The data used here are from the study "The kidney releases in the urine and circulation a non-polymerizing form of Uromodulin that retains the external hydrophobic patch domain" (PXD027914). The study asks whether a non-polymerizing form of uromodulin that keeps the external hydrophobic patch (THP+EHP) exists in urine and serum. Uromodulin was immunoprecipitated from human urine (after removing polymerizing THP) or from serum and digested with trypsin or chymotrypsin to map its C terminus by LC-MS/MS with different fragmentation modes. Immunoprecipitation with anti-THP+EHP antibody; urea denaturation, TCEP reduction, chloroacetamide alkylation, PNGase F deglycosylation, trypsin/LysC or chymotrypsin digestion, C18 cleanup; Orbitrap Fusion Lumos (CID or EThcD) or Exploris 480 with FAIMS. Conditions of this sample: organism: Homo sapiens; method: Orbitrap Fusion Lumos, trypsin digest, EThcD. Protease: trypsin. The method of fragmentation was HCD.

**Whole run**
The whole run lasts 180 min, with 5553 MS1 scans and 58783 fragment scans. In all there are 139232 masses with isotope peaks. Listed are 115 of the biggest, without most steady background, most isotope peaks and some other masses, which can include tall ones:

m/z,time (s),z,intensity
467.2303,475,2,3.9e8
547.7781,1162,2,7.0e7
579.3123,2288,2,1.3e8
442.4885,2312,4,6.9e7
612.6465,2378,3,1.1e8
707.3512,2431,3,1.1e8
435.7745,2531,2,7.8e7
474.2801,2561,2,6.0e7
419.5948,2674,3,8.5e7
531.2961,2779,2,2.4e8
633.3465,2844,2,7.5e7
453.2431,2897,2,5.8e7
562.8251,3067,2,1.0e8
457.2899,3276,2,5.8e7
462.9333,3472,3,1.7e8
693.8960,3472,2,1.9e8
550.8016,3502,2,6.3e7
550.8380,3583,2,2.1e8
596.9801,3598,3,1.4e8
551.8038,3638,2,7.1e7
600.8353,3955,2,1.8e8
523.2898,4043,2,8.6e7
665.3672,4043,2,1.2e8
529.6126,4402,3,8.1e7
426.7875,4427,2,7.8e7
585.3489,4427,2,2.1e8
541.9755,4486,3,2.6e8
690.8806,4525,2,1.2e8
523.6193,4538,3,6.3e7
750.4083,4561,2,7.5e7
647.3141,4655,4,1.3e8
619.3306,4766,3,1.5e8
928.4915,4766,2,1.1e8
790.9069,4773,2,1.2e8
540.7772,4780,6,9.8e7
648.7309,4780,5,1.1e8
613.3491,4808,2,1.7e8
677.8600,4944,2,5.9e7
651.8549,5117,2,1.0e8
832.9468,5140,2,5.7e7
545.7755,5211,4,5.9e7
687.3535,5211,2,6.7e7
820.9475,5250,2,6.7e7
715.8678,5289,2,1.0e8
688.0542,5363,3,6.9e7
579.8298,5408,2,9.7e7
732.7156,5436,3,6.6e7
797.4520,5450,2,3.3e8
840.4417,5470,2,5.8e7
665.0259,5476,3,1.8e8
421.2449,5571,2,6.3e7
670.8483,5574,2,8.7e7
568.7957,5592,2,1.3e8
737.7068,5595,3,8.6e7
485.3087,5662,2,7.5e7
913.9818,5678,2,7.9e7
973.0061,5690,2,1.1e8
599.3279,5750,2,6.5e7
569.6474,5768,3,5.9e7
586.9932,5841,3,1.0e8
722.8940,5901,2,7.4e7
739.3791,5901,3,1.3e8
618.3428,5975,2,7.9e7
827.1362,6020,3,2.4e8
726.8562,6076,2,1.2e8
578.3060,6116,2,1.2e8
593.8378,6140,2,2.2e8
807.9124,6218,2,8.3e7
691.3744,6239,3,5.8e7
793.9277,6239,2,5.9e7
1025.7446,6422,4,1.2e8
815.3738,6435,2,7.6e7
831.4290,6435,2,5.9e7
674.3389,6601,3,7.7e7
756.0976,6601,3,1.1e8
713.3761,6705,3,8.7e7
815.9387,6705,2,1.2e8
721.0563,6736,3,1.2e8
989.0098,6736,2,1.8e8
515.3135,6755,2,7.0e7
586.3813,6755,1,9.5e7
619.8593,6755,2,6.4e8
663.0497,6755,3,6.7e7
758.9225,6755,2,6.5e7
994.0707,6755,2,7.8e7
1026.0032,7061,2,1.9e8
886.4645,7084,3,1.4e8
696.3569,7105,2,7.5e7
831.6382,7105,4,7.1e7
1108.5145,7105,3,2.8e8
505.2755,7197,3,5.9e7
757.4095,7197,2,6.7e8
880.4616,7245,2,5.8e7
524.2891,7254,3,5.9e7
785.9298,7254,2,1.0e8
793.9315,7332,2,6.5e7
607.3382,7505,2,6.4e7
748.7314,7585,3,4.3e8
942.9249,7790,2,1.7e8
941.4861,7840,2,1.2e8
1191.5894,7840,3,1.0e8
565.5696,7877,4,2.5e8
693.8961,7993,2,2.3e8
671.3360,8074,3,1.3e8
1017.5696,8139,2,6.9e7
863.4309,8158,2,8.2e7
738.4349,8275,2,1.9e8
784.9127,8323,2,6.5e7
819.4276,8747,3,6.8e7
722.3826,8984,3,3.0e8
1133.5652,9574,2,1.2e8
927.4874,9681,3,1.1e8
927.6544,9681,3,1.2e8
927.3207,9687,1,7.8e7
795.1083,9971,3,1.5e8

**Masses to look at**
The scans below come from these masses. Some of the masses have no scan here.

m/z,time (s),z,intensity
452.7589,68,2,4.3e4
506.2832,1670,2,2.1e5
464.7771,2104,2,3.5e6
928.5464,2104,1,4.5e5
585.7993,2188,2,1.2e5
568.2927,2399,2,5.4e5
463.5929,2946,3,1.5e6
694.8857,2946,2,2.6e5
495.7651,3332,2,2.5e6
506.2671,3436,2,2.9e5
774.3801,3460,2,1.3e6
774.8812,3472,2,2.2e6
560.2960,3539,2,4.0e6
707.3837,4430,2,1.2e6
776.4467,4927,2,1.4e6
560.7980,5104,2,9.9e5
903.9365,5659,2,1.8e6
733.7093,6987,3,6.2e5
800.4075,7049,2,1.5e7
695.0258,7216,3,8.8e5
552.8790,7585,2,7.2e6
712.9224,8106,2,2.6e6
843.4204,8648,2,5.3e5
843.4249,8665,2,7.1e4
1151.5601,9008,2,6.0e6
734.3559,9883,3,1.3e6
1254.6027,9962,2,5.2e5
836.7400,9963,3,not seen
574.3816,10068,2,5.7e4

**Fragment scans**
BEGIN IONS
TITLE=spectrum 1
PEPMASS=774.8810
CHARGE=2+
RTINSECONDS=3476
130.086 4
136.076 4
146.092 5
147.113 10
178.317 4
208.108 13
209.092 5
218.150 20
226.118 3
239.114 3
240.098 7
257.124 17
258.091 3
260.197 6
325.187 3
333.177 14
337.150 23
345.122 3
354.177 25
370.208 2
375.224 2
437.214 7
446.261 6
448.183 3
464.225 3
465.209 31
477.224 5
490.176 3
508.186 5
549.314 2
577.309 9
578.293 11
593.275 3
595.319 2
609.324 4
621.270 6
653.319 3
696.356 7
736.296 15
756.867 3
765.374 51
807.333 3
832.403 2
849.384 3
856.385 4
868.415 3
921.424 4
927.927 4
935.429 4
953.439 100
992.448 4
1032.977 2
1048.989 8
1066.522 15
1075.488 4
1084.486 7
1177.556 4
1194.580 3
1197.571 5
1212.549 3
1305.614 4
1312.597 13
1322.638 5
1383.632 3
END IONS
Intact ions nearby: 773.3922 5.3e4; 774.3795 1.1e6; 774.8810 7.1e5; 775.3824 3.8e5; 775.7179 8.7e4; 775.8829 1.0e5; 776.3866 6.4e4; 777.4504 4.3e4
Matches:
1. QPQQLPC[+57.0215]SYIDAK isolated at M+1 (high, 99%)
Peak labels:
- y8, 953.439
- prec-H2O^2, 765.374
- b4-NH3, 465.209
- b3, 354.177
- b3-NH3, 337.150
- y2, 218.150
- internal-QQ, 257.124
- y9, 1066.522
- internal-PC[+57.0215]SYID, 736.296
- y3, 333.177
- b2-H2O, 208.108
- b11-H2O, 1312.597
- b5-NH3, 578.293
- y1, 147.113
- b5-H2O, 577.309
- y6, 696.356
- b9-H2O, 1084.486
- y4, 446.261
- internal-PC[+57.0215]SYI, 621.270
- y11, 1322.638
- b2-NH3, 209.092
- b10-H2O, 1197.571
- internal-PC[+57.0215]SY, 508.186
- y8^2, 477.224
- y11-NH3, 1305.614
- Y immonium, 136.076
- b8-H2O, 921.424
- y8-H2O, 935.429
- y1-NH3, 130.086
- y5, 609.324
- y10-NH3, 1177.556
- y7, 856.385
- b12-H2O, 1383.632
- internal-PC[+57.0215], 258.091
- internal-PC[+57.0215]S, 345.122
- y10, 1194.580
- b4-H2O, 464.225
- b2, 226.118
- b5, 595.319
- internal-QQL, 370.208

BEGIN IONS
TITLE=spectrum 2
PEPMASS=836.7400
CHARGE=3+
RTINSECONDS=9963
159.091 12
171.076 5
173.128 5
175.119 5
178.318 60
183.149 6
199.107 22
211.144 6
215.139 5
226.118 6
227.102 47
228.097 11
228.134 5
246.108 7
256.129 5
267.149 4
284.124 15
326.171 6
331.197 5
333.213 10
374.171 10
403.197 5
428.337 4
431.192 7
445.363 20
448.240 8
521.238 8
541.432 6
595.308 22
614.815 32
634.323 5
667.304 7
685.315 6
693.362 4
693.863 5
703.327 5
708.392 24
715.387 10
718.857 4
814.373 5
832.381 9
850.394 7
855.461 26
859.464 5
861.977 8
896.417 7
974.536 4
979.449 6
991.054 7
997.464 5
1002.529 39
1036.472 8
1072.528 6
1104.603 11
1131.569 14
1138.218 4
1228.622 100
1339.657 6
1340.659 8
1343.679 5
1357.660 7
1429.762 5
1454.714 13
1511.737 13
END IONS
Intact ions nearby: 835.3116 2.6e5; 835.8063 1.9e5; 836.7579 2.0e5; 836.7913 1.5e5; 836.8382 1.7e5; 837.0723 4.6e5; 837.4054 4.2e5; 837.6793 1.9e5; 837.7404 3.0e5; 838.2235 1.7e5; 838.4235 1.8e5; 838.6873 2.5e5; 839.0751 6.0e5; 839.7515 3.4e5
Matches:
1. STGIGDTAFFGPEPEFFIFDSVK (high, 99%)
Peak labels:
- y10, 1228.622
- internal-PE, 227.102
- y8, 1002.529
- y10^2, 614.815
- y7, 855.461
- y6, 708.392
- internal-PE-CO, 199.107
- y5, 595.308
- internal-GPE, 284.124
- y9, 1131.569
- y13, 1511.737
- y12, 1454.714
- b3-H2O, 228.097
- internal-PEF, 374.171
- y3, 333.213
- b9-H2O, 832.381
- y4, 448.240
- internal-PEFF, 521.238
- b11-H2O, 1036.472
- y11-H2O isotope, 1340.659
- b9, 850.394
- y11, 1357.660
- b3, 246.108
- internal-FGPE, 431.192
- y11-H2O, 1339.657
- b10-H2O, 979.449
- b8-H2O, 685.315
- b8, 703.327
- internal-GIG, 228.134
- b2-H2O, 171.076
- b10, 997.464
- internal-PEFFI, 634.323
- y12-H2O^2, 718.857

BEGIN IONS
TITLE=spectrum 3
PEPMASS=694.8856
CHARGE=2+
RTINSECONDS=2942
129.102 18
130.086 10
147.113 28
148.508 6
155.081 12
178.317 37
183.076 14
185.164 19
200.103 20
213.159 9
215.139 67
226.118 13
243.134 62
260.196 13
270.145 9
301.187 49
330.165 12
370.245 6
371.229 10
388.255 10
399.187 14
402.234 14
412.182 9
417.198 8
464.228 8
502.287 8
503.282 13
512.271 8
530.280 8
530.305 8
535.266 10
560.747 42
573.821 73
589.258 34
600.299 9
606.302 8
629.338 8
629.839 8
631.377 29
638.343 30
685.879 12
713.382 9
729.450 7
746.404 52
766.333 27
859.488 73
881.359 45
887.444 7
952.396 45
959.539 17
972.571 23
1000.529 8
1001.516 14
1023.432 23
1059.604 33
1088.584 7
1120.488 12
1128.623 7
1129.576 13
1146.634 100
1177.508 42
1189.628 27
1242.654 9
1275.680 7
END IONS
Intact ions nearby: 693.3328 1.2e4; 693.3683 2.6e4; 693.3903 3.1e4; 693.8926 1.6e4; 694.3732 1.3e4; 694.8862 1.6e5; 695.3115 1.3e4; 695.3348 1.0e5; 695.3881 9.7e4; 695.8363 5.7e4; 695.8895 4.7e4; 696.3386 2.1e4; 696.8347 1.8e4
Matches:
1. LESSLLDKDQLK (high, 99%)
Peak labels:
- y10, 1146.634
- y10^2, 573.821
- y7, 859.488
- a2, 215.139
- b2, 243.134
- y6, 746.404
- y9, 1059.604
- y11^2, 638.343
- y5, 631.377
- y1, 147.113
- y8, 972.571
- y1-H2O, 129.102
- b4-H2O, 399.187
- b9, 1001.516
- b10, 1129.576
- y4, 503.282
- y2, 260.196
- b3, 330.165
- prec-H2O^2, 685.879
- y3-NH3, 371.229
- y1-NH3, 130.086
- y3, 388.255
- b11, 1242.654
- b5-H2O, 512.271
- b5, 530.280
- y11-H2O^2 isotope, 629.839
- a5, 502.287
- y11-H2O^2, 629.338
- b4, 417.198
- y9^2, 530.305
- y11, 1275.680
- y10-H2O, 1128.623
- y3-H2O, 370.245
Probable second peptide in the scan: AQTETELTLTPGK/2 at m/z 694.87, with b2 200.103, y3 301.187, y4 402.234, y7 729.450, y9 959.539, y10 1088.584, y11 1189.628

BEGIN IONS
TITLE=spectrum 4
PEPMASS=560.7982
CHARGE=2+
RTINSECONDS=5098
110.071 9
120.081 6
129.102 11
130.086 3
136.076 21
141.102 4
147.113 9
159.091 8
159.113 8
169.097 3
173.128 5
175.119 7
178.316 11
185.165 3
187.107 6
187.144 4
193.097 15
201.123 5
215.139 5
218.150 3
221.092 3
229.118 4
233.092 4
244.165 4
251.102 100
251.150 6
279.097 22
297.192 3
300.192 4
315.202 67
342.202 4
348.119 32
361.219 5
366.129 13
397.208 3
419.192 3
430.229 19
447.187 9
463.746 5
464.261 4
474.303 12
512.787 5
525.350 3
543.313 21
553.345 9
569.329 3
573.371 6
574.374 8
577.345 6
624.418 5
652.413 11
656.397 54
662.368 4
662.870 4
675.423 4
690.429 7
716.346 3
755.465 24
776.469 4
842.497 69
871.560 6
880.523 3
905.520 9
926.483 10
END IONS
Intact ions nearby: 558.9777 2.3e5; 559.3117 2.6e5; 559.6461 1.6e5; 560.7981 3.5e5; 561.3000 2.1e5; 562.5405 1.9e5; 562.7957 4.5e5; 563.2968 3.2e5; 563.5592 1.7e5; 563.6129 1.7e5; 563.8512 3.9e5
Matches:
1. DYSVLLDPAK (high, 98%)
Peak labels:
- a2, 251.102
- y8, 842.497
- y3, 315.202
- y6, 656.397
- b3-H2O, 348.119
- y7, 755.465
- b2, 279.097
- y5, 543.313
- Y immonium, 136.076
- y4, 430.229
- b3, 366.129
- y1-H2O, 129.102
- b4-H2O, 447.187
- y1, 147.113
- internal-SV-CO, 159.113
- internal-SV, 187.107
- y2-NH3, 201.123
- internal-SVL, 300.192
- internal-LD, 229.118
- internal-PA-CO, 141.102
- internal-LLD, 342.202
- y3-H2O, 297.192
- internal-PA, 169.097
- y2, 218.150
- y1-NH3, 130.086
- internal-LDPA, 397.208

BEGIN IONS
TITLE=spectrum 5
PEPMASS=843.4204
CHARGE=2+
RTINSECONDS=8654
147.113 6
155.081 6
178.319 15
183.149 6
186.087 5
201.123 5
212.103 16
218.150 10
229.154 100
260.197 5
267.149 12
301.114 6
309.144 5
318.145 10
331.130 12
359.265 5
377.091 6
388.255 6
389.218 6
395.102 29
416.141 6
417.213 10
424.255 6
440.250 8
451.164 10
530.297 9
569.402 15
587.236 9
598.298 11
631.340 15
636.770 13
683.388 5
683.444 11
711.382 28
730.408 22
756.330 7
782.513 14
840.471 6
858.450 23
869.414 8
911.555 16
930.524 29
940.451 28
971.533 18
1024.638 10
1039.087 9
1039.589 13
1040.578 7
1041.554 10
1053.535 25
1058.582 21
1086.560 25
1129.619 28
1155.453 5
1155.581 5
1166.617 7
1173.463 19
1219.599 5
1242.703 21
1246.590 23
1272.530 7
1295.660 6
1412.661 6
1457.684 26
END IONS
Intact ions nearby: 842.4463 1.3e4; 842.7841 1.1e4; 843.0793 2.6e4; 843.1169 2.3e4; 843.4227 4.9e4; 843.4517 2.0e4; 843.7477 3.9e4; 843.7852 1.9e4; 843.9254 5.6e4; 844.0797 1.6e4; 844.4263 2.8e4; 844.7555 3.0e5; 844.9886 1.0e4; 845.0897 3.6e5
Matches:
1. FALEHLFIDC[+57.0215]PNPI (medium, 75%)
2. FALEHIFIDC[+57.0215]PNPI (very low, 25%)
Leucine and isoleucine cannot be told apart here.
Peak labels, taking the likeliest candidate:
- y2, 229.154
- b6, 711.382
- b12, 1457.684
- b9, 1086.560
- b10, 1246.590
- b7, 858.450
- b8, 971.533
- b5, 598.298
- y4, 440.250
- a6, 683.388

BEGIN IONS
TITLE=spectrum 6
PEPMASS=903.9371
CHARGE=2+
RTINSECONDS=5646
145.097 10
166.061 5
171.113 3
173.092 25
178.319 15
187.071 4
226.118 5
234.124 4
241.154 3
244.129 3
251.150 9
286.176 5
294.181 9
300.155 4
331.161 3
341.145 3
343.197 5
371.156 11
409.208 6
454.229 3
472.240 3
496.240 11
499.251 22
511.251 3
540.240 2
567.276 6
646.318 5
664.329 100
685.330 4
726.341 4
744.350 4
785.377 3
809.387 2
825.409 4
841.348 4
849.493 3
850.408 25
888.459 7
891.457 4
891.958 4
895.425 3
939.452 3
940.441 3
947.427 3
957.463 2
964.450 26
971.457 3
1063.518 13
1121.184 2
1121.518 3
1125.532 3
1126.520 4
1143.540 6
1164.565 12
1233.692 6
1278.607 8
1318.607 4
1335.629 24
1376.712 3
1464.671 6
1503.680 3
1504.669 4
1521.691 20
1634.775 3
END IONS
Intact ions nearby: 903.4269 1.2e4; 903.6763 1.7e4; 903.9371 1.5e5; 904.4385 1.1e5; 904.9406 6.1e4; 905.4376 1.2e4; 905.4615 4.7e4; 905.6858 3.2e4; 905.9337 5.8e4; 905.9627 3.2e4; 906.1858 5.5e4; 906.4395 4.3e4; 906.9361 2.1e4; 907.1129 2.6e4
Matches:
1. TALGEGNTVNWPASDKF (high, 99%)
Peak labels:
- y6, 664.329
- y8, 964.450
- b2, 173.092
- y7, 850.408
- y12, 1335.629
- internal-PASDK, 499.251
- y14, 1521.691
- y9, 1063.518
- y10, 1164.565
- y4, 496.240
- internal-PASD, 371.156
- a2, 145.097
- y2, 294.181
- y11, 1278.607
- b11, 1143.540
- y5, 567.276
- y3, 409.208
- y13, 1464.671
- b3, 286.176
- y6-H2O, 646.318
- b4, 343.197
- y12-NH3, 1318.607
- b8-H2O, 726.341
- y14-NH3, 1504.669
- internal-GE, 187.071
- b9-H2O, 825.409
- internal-LGE, 300.155
- b11-NH3, 1126.520
- b8, 744.350
- internal-LG, 171.113
- prec-NH3^2, 895.425
- internal-DK, 244.129
- y15, 1634.775
- b5, 472.240
- y8-NH3, 947.427
- b11-H2O, 1125.532
- b10-NH3, 940.441
- b10-H2O, 939.452
- b5-H2O, 454.229
- internal-SDK, 331.161
- y14-H2O, 1503.680
- b6-H2O, 511.251
- b10, 957.463
- y15-NH3^2, 809.387

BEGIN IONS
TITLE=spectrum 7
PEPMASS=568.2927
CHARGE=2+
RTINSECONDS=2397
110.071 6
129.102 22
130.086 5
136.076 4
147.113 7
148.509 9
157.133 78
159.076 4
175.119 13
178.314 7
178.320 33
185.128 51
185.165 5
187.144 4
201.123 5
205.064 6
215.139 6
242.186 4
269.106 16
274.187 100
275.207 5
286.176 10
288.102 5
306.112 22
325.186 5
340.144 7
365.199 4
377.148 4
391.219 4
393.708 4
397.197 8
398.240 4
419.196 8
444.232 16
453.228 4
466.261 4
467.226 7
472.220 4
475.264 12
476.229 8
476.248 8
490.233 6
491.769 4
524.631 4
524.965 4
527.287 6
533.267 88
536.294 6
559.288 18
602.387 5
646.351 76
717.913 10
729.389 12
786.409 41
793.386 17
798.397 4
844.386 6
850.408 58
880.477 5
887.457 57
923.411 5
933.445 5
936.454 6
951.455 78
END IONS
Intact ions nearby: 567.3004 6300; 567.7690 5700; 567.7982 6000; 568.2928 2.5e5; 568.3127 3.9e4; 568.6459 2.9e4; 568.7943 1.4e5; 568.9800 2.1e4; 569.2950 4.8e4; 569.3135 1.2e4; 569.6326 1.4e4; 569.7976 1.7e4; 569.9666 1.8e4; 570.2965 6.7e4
Matches:
1. ALTGM[+15.9949]LGSDVR (high, 99%)
Peak labels:
- y2, 274.187
- y5, 533.267
- a2, 157.133
- y9, 951.455
- y6, 646.351
- y8, 850.408
- y9-CH4SO, 887.457
- b2, 185.128
- y8-CH4SO, 786.409
- internal-TGM[+15.9949], 306.112
- prec-H2O^2, 559.288
- y7, 793.386
- y9-CH4SO^2, 444.232
- y1, 175.119
- y7-CH4SO, 729.389
- b3, 286.176
- y4, 476.248
- y7^2, 397.197
- internal-LTGM[+15.9949], 419.196
- y9^2, 476.229
- y9-H2O^2, 467.226
- internal-GM[+15.9949], 205.064
- b9-H2O, 844.386
- b5, 490.233
- prec-CH4SO^2, 536.294
- internal-LT, 215.139
- internal-TGM[+15.9949]-H2O, 288.102
- b4-H2O, 325.186
- y9-H2O, 933.445
- b5-H2O, 472.220
- y7-CH4SO^2, 365.199
- internal-TG, 159.076
- b9-CH4SO, 798.397
- internal-LT-CO, 187.144

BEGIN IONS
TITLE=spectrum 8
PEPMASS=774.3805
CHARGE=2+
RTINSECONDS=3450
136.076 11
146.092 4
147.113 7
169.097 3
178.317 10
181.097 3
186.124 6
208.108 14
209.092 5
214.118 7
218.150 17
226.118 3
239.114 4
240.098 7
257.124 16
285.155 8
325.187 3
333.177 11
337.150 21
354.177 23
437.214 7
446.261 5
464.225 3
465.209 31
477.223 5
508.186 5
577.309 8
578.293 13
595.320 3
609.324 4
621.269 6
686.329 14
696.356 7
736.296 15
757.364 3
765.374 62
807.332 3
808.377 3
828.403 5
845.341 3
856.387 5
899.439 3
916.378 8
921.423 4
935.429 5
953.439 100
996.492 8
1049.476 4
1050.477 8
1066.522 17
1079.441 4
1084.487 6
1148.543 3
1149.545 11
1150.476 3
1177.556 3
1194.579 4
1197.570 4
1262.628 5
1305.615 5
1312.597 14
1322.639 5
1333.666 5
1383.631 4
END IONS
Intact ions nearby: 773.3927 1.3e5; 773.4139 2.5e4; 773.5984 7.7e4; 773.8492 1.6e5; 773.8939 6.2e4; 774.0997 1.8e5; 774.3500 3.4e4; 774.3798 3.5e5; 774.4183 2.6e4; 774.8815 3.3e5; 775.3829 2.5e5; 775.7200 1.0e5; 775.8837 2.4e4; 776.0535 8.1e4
Matches:
1. QPQQLPC[+57.0215]SYIDAK (high, 99%)
Peak labels:
- y8, 953.439
- prec-H2O^2, 765.374
- b4-NH3, 465.209
- b3, 354.177
- b3-NH3, 337.150
- y2, 218.150
- y9, 1066.522
- internal-QQ, 257.124
- internal-PC[+57.0215]SYID, 736.296
- b11-H2O, 1312.597
- b2-H2O, 208.108
- b5-NH3, 578.293
- y3, 333.177
- Y immonium, 136.076
- b5-H2O, 577.309
- y1, 147.113
- y6, 696.356
- b9-H2O, 1084.487
- internal-PC[+57.0215]SYI, 621.269
- y11, 1322.639
- y8-H2O, 935.429
- b2-NH3, 209.092
- y8^2, 477.223
- y4, 446.261
- y7, 856.387
- y11-NH3, 1305.615
- internal-PC[+57.0215]SY, 508.186
- y10, 1194.579
- y5, 609.324
- b8-H2O, 921.423
- b12-H2O, 1383.631
- b10-H2O, 1197.570
- y10-NH3, 1177.556
- b2, 226.118
- b5, 595.320
- b4-H2O, 464.225
Probable second peptide in the scan: GVSYHDDAAYASEQSPTGTASPAAAPNAC[+57.0215]PK/4 at m/z 773.60, with y6 686.329, y7 757.364, y8 828.403, b8 845.341, y9 899.439, b9 916.378, y10 996.492, b10 1079.441, b11 1150.476

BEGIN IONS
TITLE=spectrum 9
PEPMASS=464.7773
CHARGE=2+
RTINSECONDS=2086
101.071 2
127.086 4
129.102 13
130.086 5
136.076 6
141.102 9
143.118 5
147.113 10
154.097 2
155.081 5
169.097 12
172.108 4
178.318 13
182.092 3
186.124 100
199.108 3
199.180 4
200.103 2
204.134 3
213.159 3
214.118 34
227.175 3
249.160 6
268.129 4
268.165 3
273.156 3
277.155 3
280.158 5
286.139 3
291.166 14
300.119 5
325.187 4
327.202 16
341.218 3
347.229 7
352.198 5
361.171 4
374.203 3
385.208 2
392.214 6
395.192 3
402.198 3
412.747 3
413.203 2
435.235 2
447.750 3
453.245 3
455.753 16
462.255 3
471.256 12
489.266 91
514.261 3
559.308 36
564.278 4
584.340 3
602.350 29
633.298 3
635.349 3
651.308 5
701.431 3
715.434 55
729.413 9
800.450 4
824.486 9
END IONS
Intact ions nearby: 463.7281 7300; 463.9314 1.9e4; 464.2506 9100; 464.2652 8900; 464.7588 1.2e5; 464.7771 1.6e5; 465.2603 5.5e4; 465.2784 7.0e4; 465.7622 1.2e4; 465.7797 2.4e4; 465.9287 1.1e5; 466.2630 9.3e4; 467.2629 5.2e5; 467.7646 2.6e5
Matches:
1. NVLLPTSGK (high, 99%)
Peak labels:
- a2, 186.124
- y5, 489.266
- y7, 715.434
- b2, 214.118
- y6, 602.350
- b3, 327.202
- y3, 291.166
- y1-H2O, 129.102
- y5-H2O, 471.256
- y1, 147.113
- y4, 392.214
- y1-NH3, 130.086
- internal-PTS-H2O, 268.129
- internal-LL-CO, 199.180
- y2, 204.134
- internal-PTS, 286.139
- y4-H2O, 374.203
- internal-PT, 199.108
- y6-H2O, 584.340
- internal-LL, 227.175
- internal-VL, 213.159
- y3-H2O, 273.156

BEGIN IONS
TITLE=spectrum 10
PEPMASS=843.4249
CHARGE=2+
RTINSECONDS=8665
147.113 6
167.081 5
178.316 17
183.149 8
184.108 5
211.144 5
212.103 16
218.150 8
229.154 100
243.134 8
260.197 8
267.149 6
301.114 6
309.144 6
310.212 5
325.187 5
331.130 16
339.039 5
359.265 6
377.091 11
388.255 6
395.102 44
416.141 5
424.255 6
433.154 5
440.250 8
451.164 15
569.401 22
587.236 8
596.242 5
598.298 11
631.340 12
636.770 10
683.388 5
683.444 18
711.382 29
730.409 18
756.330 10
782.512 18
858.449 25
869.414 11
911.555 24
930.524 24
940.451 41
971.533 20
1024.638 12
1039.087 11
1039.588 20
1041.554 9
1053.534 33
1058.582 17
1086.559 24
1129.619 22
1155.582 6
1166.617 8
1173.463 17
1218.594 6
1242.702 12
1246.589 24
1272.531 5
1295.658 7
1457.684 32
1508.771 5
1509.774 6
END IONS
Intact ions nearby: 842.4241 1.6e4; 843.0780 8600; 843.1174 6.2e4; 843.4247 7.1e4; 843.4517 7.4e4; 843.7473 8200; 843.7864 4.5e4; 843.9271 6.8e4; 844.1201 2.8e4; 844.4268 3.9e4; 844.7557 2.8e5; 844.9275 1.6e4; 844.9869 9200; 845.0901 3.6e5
Matches:
1. FALEHLFIDC[+57.0215]PNPI (medium, 75%)
2. FALEHIFIDC[+57.0215]PNPI (very low, 25%)
Leucine and isoleucine cannot be told apart here.
Peak labels, taking the likeliest candidate:
- y2, 229.154
- b12, 1457.684
- b6, 711.382
- b7, 858.449
- b10, 1246.589
- b9, 1086.559
- b8, 971.533
- b5, 598.298
- y4, 440.250
- a10, 1218.594
- y2-H2O, 211.144
- y3-H2O, 325.187
- a6, 683.388

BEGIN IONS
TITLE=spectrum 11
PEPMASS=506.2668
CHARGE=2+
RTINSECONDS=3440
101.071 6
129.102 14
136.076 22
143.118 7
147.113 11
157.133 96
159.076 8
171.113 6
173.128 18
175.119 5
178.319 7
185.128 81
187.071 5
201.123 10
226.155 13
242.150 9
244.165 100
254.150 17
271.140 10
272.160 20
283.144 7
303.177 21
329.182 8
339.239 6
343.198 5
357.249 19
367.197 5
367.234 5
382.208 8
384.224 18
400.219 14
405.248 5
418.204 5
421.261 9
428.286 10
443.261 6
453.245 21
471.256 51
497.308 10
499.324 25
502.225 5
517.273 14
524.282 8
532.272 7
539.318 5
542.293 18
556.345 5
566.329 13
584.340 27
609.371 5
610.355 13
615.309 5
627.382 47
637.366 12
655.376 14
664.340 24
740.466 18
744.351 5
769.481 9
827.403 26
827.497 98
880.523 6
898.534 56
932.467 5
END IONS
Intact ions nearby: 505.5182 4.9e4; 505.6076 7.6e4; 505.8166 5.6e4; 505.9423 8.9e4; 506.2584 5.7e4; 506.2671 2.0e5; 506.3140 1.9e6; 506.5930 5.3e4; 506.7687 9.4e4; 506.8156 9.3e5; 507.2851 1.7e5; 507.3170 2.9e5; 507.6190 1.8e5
Matches:
1. ALYFVDQR (fairly high, 90%)
Peak labels:
- a2, 157.133
- b2, 185.128
- y6, 827.403
- y5, 664.340
- Y immonium, 136.076
- y2, 303.177
- y4, 517.273
- Q immonium, 101.071
- y3, 418.204
- y1, 175.119
Probable second peptide in the scan: IASLQAAIPK/2 at m/z 506.31, with y1 147.113, y2 244.165, b3 272.160, y3 357.249, y4 428.286, y5 499.324, b6 584.340, y6 627.382, b7 655.376, y7 740.466, y8 827.497, y9 898.534

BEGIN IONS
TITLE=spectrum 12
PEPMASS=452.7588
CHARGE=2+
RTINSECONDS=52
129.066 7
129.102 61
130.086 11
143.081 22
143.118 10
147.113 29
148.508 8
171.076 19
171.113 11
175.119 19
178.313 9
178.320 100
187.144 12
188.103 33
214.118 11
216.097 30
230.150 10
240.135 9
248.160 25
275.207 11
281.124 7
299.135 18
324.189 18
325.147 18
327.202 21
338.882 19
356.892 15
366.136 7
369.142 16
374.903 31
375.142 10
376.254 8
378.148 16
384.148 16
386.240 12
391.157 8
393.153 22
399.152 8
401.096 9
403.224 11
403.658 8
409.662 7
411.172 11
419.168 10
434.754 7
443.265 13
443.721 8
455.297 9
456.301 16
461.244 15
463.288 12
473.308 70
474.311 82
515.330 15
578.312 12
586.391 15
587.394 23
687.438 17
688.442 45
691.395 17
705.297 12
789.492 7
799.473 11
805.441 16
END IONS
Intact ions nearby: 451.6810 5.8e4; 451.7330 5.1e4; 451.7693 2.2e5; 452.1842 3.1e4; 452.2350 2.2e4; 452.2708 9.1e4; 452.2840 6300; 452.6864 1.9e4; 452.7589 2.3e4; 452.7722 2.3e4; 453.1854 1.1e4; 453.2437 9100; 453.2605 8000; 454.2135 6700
Matches:
1. VNLDSTKK (fairly high, 90%)
Peak labels:
- y1-H2O, 129.102
- y1, 147.113
- b3, 327.202
- y6, 691.395
- y7, 805.441
- y4, 463.288
- y5, 578.312
- y7^2, 403.224
- y2, 275.207
- b2, 214.118
- y1-NH3, 130.086
- y3, 376.254

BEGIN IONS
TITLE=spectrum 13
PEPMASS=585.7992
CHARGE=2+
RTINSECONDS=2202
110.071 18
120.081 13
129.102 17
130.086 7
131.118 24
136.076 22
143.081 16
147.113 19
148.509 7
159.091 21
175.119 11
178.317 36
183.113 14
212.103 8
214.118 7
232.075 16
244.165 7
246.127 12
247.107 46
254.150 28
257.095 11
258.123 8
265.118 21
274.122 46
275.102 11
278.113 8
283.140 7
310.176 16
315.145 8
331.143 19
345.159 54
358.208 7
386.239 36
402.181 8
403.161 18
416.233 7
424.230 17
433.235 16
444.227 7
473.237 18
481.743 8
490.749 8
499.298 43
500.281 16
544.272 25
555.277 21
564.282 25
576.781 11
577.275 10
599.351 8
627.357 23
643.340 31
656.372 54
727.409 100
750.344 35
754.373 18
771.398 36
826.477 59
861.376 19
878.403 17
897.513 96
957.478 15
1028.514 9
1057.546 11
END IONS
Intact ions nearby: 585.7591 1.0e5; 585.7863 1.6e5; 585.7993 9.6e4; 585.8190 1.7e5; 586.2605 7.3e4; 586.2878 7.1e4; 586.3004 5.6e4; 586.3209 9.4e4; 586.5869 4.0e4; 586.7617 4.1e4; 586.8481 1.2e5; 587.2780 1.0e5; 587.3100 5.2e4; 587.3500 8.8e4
Matches:
1. AAAWQVADNPK (high, 99%)
Peak labels:
- y7, 771.398
- y6, 643.340
- y5, 544.272
- W immonium, 159.091
- y1, 147.113
- y4, 473.237
- y7-NH3, 754.373
- y1-H2O, 129.102
- b2, 143.081
- y8, 957.478
- y9, 1028.514
- b3, 214.118
- y2, 244.165
- y1-NH3, 130.086
- y3, 358.208
Probable second peptide in the scan: IC[+57.0215]AVAGVNPAAK/2 at m/z 585.82, with b2 274.122, b3 345.159, y4 386.239, b4 444.227, y5 500.281, y6 599.351, y7 656.372, y8 727.409, y9 826.477, y10 897.513, y11 1057.546

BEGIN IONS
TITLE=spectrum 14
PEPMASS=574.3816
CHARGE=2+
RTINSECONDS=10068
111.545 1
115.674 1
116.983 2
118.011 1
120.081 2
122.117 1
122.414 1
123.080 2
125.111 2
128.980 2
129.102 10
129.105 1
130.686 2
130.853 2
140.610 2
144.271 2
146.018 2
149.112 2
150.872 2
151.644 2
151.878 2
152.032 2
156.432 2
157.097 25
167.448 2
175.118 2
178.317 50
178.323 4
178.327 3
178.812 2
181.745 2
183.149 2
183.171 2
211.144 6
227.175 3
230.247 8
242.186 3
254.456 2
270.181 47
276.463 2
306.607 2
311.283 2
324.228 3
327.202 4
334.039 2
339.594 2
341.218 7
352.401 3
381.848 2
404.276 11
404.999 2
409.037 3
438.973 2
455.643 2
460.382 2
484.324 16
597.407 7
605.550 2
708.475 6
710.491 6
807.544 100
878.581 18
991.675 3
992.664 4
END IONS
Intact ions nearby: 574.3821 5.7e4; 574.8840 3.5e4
Matches:
1. [+43.0058]-LLAPLLPVLR (fairly high, 85%)
Peak labels:
- y7, 807.544
- b2, 270.181
- b1, 157.097
- y8, 878.581
- y4, 484.324
- y7^2, 404.276
- a1, 129.102
- y5, 597.407
- b3, 341.218
- internal-PL, 211.144
- y6, 710.491
- a2, 242.186
- internal-LL, 227.175
- internal-PLL, 324.228
- internal-PL-CO, 183.149
- y1, 175.118

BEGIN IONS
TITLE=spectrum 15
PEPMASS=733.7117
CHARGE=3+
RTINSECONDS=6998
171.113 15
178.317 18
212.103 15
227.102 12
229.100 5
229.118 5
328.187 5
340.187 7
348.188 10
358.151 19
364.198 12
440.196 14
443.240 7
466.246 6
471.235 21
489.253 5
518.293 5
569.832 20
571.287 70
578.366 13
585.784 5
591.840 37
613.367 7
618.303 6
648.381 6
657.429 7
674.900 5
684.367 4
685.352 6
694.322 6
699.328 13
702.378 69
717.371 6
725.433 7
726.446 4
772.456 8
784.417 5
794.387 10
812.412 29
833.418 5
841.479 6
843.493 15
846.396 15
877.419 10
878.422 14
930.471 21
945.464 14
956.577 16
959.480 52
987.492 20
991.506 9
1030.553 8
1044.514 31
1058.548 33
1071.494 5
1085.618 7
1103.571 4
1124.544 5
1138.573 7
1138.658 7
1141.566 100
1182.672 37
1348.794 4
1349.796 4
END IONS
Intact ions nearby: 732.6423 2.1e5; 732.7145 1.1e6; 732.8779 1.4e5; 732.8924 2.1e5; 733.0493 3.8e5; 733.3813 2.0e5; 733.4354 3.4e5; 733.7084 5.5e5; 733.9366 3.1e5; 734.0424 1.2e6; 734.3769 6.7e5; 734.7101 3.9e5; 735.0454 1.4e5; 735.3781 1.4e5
Matches:
1. YGHLPMIFVPGGPMPSGISNK (high, 99%)
Peak labels:
- y12, 1141.566
- y12^2, 571.287
- y7, 702.378
- b8, 959.480
- b9, 1058.548
- y11, 1044.514
- b7, 812.412
- y9, 930.471
- b4, 471.235
- y10, 987.492
- b3, 358.151
- internal-GI, 171.113
- internal-PGG, 212.103
- internal-PGGPM, 440.196
- b6, 699.328
- y3, 348.188
- a9, 1030.553
- a4, 443.240
- y7-NH3, 685.352
- internal-PM, 229.100
- y8, 833.418
- internal-PMIF, 489.253
- y12-NH3, 1124.544
- a7, 784.417
- y5, 518.293
- y7-H2O, 684.367

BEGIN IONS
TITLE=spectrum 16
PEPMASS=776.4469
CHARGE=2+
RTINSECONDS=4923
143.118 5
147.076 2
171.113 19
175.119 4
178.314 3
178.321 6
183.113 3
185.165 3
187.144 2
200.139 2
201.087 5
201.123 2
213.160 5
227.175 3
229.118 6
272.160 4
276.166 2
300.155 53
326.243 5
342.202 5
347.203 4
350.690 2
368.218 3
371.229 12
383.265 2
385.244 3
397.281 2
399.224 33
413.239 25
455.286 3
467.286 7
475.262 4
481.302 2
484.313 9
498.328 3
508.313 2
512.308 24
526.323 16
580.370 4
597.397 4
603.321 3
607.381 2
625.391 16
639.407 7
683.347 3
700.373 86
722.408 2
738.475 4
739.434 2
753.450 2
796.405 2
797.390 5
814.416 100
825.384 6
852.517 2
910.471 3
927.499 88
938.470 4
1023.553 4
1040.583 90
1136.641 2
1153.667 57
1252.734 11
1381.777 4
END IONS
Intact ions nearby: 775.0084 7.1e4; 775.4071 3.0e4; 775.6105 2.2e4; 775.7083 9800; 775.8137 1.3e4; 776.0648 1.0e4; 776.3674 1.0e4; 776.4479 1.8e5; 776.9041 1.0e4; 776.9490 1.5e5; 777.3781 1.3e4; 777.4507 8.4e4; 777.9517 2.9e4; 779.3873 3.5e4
Matches:
1. VAEVILLNPQQATR (high, 99%)
Peak labels:
- y7, 814.416
- y9, 1040.583
- y8, 927.499
- y6, 700.373
- y10, 1153.667
- b3, 300.155
- b4, 399.224
- internal-AEVI, 413.239
- b5, 512.308
- b2, 171.113
- b6, 625.391
- a4, 371.229
- y11, 1252.734
- a5, 484.313
- internal-EV, 229.118
- internal-AE, 201.087
- internal-EVI, 342.202
- a2, 143.118
- internal-VIL, 326.243
- y7-NH3, 797.390
- internal-VI, 213.160
- b7, 738.475
- y9-NH3, 1023.553
- y1, 175.119
- y3, 347.203
- y4, 475.262
- a3, 272.160
- a6, 597.397
- y12, 1381.777
- internal-IL, 227.175
- internal-EVIL, 455.286
- y6-NH3, 683.347
- y5, 603.321
- internal-VI-CO, 185.165
- y8-NH3, 910.471
- y2, 276.166
- b6-H2O, 607.381
- y10-NH3, 1136.641
- b8, 852.517
- internal-EV-CO, 201.123
- y7-H2O, 796.405

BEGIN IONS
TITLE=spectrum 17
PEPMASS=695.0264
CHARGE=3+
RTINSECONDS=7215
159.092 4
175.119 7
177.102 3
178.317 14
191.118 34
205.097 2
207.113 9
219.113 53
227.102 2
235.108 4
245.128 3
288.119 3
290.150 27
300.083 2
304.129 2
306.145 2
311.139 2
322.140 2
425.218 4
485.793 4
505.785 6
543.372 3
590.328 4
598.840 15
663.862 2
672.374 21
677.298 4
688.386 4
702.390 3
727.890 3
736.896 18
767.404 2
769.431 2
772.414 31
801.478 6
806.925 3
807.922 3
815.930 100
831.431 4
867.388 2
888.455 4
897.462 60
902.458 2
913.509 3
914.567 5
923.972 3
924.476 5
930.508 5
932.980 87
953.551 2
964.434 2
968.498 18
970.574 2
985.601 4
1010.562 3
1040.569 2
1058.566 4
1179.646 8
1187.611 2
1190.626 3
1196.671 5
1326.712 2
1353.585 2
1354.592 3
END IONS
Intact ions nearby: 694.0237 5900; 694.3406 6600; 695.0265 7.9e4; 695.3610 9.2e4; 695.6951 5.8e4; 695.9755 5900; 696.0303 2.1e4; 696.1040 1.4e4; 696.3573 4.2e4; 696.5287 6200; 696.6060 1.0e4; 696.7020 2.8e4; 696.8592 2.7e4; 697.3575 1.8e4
Matches:
1. FAAYSAEFPELANELVRR (high, 99%)
Peak labels:
- y14^2, 815.930
- y16^2, 932.980
- y15^2, 897.462
- b2, 219.113
- a2, 191.118
- y13^2, 772.414
- b3, 290.150
- y11^2, 672.374
- y17^2, 968.498
- y12^2, 736.896
- y10^2, 598.840
- internal-AY-CO, 207.113
- y10-NH3, 1179.646
- y1, 175.119
- y10, 1196.671
- y16-H2O^2 isotope, 924.476
- y10-NH3^2, 590.328
- internal-AY, 235.108
- y15-H2O^2, 888.455
- y8^2, 485.793
- y14-H2O^2, 806.925
- internal-SAE, 288.119
- internal-FP, 245.128
- y4, 543.372
- y12-H2O^2, 727.890
- y16-H2O^2, 923.972
- internal-AAY, 306.145
- internal-PE, 227.102
- y6-NH3, 769.431
- internal-AYS, 322.140
- y8-NH3, 953.551
- internal-AYS-H2O, 304.129
- y11-NH3^2, 663.862
- y8, 970.574
- y11-NH3, 1326.712

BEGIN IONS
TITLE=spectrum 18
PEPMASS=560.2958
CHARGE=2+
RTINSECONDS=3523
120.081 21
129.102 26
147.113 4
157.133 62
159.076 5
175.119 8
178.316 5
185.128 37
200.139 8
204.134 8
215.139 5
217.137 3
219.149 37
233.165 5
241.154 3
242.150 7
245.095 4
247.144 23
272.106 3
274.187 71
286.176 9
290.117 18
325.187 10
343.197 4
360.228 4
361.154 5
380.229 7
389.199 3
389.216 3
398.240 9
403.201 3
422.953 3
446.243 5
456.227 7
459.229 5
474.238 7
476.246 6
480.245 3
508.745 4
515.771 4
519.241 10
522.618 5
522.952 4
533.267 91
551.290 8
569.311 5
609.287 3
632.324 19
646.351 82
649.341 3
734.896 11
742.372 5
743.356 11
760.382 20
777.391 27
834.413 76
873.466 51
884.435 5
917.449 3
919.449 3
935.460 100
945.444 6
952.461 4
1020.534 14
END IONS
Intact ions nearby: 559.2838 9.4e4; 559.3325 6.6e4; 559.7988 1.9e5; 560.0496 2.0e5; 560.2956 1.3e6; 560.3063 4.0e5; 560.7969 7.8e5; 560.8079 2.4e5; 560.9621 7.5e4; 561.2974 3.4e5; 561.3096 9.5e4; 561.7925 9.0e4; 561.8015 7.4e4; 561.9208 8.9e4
Against scan 7, this peptide measures about 15.99 Da lighter. Recurring here: scan 7's b2, b3, y1, y2, y4, y5 and y6. Shifted by that mass, divided by the ion's charge: scan 7's b5 to 474.238, y7 to 777.391, y7^2 to 389.199, y8 to 834.413, y9 to 935.460.
Matches:
1. ALTGMLGSDVR (high, 99%)
Peak labels:
- y9, 935.460
- y5, 533.267
- y6, 646.351
- y8, 834.413
- y2, 274.187
- a2, 157.133
- b2, 185.128
- y7, 777.391
- internal-TGM, 290.117
- b4-H2O, 325.187
- b3, 286.176
- y1, 175.119
- prec-H2O^2, 551.290
- b5, 474.238
- b5-H2O, 456.227
- y4, 476.246
- b6-H2O, 569.311
- internal-TG, 159.076
- internal-LT, 215.139
- a5, 446.243
- b4, 343.197
- y10-H2O^2, 515.771
- internal-LTGM, 403.201
- y9-H2O, 917.449
- y3, 389.216
- internal-TGM-H2O, 272.106
- y7^2, 389.199

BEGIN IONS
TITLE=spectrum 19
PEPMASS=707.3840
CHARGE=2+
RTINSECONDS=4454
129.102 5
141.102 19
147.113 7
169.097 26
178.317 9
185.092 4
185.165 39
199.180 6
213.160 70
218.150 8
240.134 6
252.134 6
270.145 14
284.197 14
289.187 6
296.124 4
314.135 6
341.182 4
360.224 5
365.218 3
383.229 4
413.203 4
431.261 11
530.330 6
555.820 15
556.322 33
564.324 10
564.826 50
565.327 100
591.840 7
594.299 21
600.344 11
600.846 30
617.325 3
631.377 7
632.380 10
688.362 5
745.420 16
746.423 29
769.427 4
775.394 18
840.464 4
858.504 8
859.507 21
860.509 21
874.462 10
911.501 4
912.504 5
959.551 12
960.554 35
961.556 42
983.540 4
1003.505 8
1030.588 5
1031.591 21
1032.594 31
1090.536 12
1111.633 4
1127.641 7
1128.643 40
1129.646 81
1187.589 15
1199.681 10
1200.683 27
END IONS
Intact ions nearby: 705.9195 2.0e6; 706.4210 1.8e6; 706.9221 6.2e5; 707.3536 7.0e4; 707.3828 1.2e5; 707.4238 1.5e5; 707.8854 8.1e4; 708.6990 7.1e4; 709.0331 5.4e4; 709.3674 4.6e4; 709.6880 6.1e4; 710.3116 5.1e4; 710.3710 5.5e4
Matches:
1. LLPSEVSAEAIER (fairly high, 90%)
Peak labels:
- y11^2, 594.299
- y7, 775.394
- y11, 1187.589
- y10, 1090.536
- y8, 874.462
- y9, 1003.505
- a2, 199.180
- y6, 688.362
- y5, 617.325

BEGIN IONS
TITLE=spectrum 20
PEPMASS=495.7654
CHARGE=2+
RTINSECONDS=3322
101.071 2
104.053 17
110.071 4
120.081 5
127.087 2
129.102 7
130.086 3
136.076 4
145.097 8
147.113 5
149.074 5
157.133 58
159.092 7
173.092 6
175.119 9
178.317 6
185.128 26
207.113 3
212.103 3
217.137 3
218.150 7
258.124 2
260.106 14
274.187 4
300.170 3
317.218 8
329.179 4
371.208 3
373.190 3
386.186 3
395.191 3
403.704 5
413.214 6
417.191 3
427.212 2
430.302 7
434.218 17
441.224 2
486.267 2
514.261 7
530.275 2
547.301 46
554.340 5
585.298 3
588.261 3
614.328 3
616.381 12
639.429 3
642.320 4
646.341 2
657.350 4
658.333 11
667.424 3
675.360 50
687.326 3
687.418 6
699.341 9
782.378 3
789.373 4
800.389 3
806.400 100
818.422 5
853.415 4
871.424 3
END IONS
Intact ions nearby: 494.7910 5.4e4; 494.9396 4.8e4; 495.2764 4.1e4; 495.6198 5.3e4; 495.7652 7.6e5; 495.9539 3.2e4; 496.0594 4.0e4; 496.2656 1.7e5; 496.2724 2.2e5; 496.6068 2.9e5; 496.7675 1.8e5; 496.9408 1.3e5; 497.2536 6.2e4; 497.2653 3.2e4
Matches:
1. AIMQLC[+57.0215]VR (high, 99%)
Peak labels:
- y6, 806.400
- a2, 157.133
- y5, 675.360
- y4, 547.301
- b2, 185.128
- M immonium, 104.053
- y3, 434.218
- internal-MQ, 260.106
- y5-NH3, 658.333
- y1, 175.119
- y6^2, 403.704
- y6-NH3, 789.373
- y2, 274.187
- internal-IMQ, 373.190
- y3-NH3, 417.191
- y6-NH3^2, 395.191
- Q immonium, 101.071
- y4-NH3, 530.275
Probable second peptide in the scan: LRDEAGGTAWLVAK/3 at m/z 496.27, with y1 147.113, y2 218.150, y3 317.218, y4 430.302, b4 514.261, b5 585.298, y5 616.381, b6 642.320, y6 687.418, b7 699.341, b8 800.389, b9 871.424

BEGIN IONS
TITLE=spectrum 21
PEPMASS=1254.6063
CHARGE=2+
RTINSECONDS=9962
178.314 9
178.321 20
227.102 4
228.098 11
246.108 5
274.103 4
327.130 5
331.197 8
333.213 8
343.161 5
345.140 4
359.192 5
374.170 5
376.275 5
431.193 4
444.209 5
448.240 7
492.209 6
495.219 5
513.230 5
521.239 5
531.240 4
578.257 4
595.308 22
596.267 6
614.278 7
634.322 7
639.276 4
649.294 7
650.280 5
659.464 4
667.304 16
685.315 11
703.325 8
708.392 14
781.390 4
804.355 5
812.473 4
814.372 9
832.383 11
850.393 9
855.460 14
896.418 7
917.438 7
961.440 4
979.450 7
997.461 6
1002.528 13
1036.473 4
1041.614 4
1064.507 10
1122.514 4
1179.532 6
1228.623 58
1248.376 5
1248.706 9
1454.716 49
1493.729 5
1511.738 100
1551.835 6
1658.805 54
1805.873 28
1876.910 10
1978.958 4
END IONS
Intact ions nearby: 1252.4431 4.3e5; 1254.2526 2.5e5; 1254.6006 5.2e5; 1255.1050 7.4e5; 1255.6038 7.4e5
Same neutral mass as scan 2, at another charge and at about the same time. Recurring here: that scan's y4, y5, y6, y7, y8, y10, y12 and y13.
Matches:
1. STGIGDTAFFGPEPEFFIFDSVK (high, 99%)
Peak labels:
- y13, 1511.738
- y10, 1228.623
- y14, 1658.805
- y12, 1454.716
- y15, 1805.873
- y5, 595.308
- y6, 708.392
- y7, 855.460
- y8, 1002.528
- b9-H2O, 832.383
- b8-H2O, 685.315
- b3-H2O, 228.098
- y16, 1876.910
- b9, 850.393
- a4, 331.197
- y3, 333.213
- b8, 703.325
- y4, 448.240
- b10-H2O, 979.450
- b7-H2O, 614.278
- internal-PEFFI, 634.322
- b10, 997.461
- b3, 246.108
- internal-PEFF, 521.239
- internal-PEF, 374.170
- y13-H2O, 1493.729
- internal-GIGD, 343.161
- b6-H2O, 513.230
- b4, 359.192
- internal-PEFFIF, 781.390
- internal-GDTA, 345.140
- internal-PE, 227.102
- internal-FGPE, 431.193
- b6, 531.240
- b11-H2O, 1036.473
- internal-GDT, 274.103

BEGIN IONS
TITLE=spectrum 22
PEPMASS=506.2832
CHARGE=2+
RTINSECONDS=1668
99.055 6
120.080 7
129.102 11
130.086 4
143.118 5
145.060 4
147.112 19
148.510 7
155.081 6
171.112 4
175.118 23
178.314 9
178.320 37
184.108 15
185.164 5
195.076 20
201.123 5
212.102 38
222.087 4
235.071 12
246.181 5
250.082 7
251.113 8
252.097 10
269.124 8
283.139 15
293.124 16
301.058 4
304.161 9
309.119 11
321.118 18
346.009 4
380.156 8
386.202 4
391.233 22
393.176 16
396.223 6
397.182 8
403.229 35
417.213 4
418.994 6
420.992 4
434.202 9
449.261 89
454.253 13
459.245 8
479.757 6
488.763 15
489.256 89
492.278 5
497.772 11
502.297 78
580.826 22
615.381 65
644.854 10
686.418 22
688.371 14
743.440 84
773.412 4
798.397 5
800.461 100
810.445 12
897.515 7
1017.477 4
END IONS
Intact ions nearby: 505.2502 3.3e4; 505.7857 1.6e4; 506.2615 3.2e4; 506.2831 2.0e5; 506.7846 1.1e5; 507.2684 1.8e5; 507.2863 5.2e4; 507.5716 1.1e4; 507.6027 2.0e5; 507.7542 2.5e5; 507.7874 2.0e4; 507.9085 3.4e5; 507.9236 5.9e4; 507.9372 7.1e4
Matches:
1. NPGGAIVVER (high, 99%)
Peak labels:
- y8, 800.461
- y9^2, 449.261
- y7, 743.440
- y4, 502.297
- y5, 615.381
- b2, 212.102
- y3, 403.229
- y1, 175.118
- y6, 686.418
- b2-NH3, 195.076
- a2, 184.108
- internal-PGGA, 283.139
- prec-NH3^2, 497.772
- b4-NH3, 309.119
- b3-NH3, 252.097
- y2, 304.161
- b3, 269.124
- b3-H2O, 251.113
- b5, 397.182
- b5-NH3, 380.156
- y9, 897.515
- internal-PG, 155.081
- internal-PGGAI, 396.223
- y3-NH3, 386.202

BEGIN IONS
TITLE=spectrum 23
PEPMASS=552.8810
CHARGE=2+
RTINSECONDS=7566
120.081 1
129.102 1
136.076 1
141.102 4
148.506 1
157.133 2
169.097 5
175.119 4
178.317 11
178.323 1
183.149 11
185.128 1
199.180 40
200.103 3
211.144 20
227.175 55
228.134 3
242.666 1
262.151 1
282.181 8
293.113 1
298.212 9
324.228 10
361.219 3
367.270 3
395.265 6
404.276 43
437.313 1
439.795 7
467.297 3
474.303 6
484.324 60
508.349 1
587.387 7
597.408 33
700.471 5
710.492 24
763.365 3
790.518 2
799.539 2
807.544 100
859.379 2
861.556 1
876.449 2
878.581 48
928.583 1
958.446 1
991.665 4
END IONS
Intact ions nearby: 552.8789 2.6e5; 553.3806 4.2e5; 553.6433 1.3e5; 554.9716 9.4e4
Compared with scan 14, the neutral mass is about 43.00 Da lighter. Recurring here: scan 14's y1, y4, y5, y6, y7, y7^2 and y8. Shifted by that mass: that scan's b2 to 227.175, b3 to 298.212.
Matches:
1. LLAPLLPVLR (high, 99%)
Peak labels:
- y7, 807.544
- y4, 484.324
- b2, 227.175
- y8, 878.581
- y7^2, 404.276
- a2, 199.180
- y5, 597.408
- y6, 710.492
- internal-PL, 211.144
- internal-PL-CO, 183.149
- internal-PLL, 324.228
- b3, 298.212
- internal-LAP, 282.181
- y8^2, 439.795
- b4, 395.265
- internal-AP, 169.097
- b7-H2O, 700.471
- y1, 175.119
- internal-AP-CO, 141.102
- y9, 991.665
- y4-NH3, 467.297
- a4, 367.270
- b8-H2O, 799.539
- y7-NH3, 790.518
- internal-LA-CO, 157.133
- internal-LA, 185.128
- y8-NH3, 861.556
- b5, 508.349
Probable second peptide in the scan: AQVSDASAEVLLLVSR/3 at m/z 553.31, with b2 200.103, y2 262.151, y3 361.219, y4 474.303, y5 587.387, b9 859.379, y8 928.583, b10 958.446

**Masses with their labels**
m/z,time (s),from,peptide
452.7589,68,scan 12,VNLDSTKK
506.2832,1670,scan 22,NPGGAIVVER
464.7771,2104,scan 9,NVLLPTSGK
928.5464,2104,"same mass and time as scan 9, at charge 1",NVLLPTSGK
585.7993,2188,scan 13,AAAWQVADNPK
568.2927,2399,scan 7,ALTGM[+15.9949]LGSDVR
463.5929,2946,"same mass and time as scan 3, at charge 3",LESSLLDKDQLK
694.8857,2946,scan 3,LESSLLDKDQLK
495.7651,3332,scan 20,AIMQLC[+57.0215]VR
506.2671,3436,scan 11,ALYFVDQR
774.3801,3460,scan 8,QPQQLPC[+57.0215]SYIDAK
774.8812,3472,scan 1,QPQQLPC[+57.0215]SYIDAK isolated at M+1
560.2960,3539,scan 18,ALTGMLGSDVR
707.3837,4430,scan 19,LLPSEVSAEAIER
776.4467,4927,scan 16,VAEVILLNPQQATR
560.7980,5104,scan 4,DYSVLLDPAK
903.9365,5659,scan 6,TALGEGNTVNWPASDKF
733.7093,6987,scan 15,YGHLPMIFVPGGPMPSGISNK
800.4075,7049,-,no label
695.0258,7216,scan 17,FAAYSAEFPELANELVRR
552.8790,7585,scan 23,LLAPLLPVLR
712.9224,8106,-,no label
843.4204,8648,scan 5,FALEHLFIDC[+57.0215]PNPI (I or L uncertain)
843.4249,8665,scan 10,FALEHLFIDC[+57.0215]PNPI (I or L uncertain)
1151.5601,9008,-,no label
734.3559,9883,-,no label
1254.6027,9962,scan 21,STGIGDTAFFGPEPEFFIFDSVK
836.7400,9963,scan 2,STGIGDTAFFGPEPEFFIFDSVK
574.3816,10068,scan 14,[+43.0058]-LLAPLLPVLR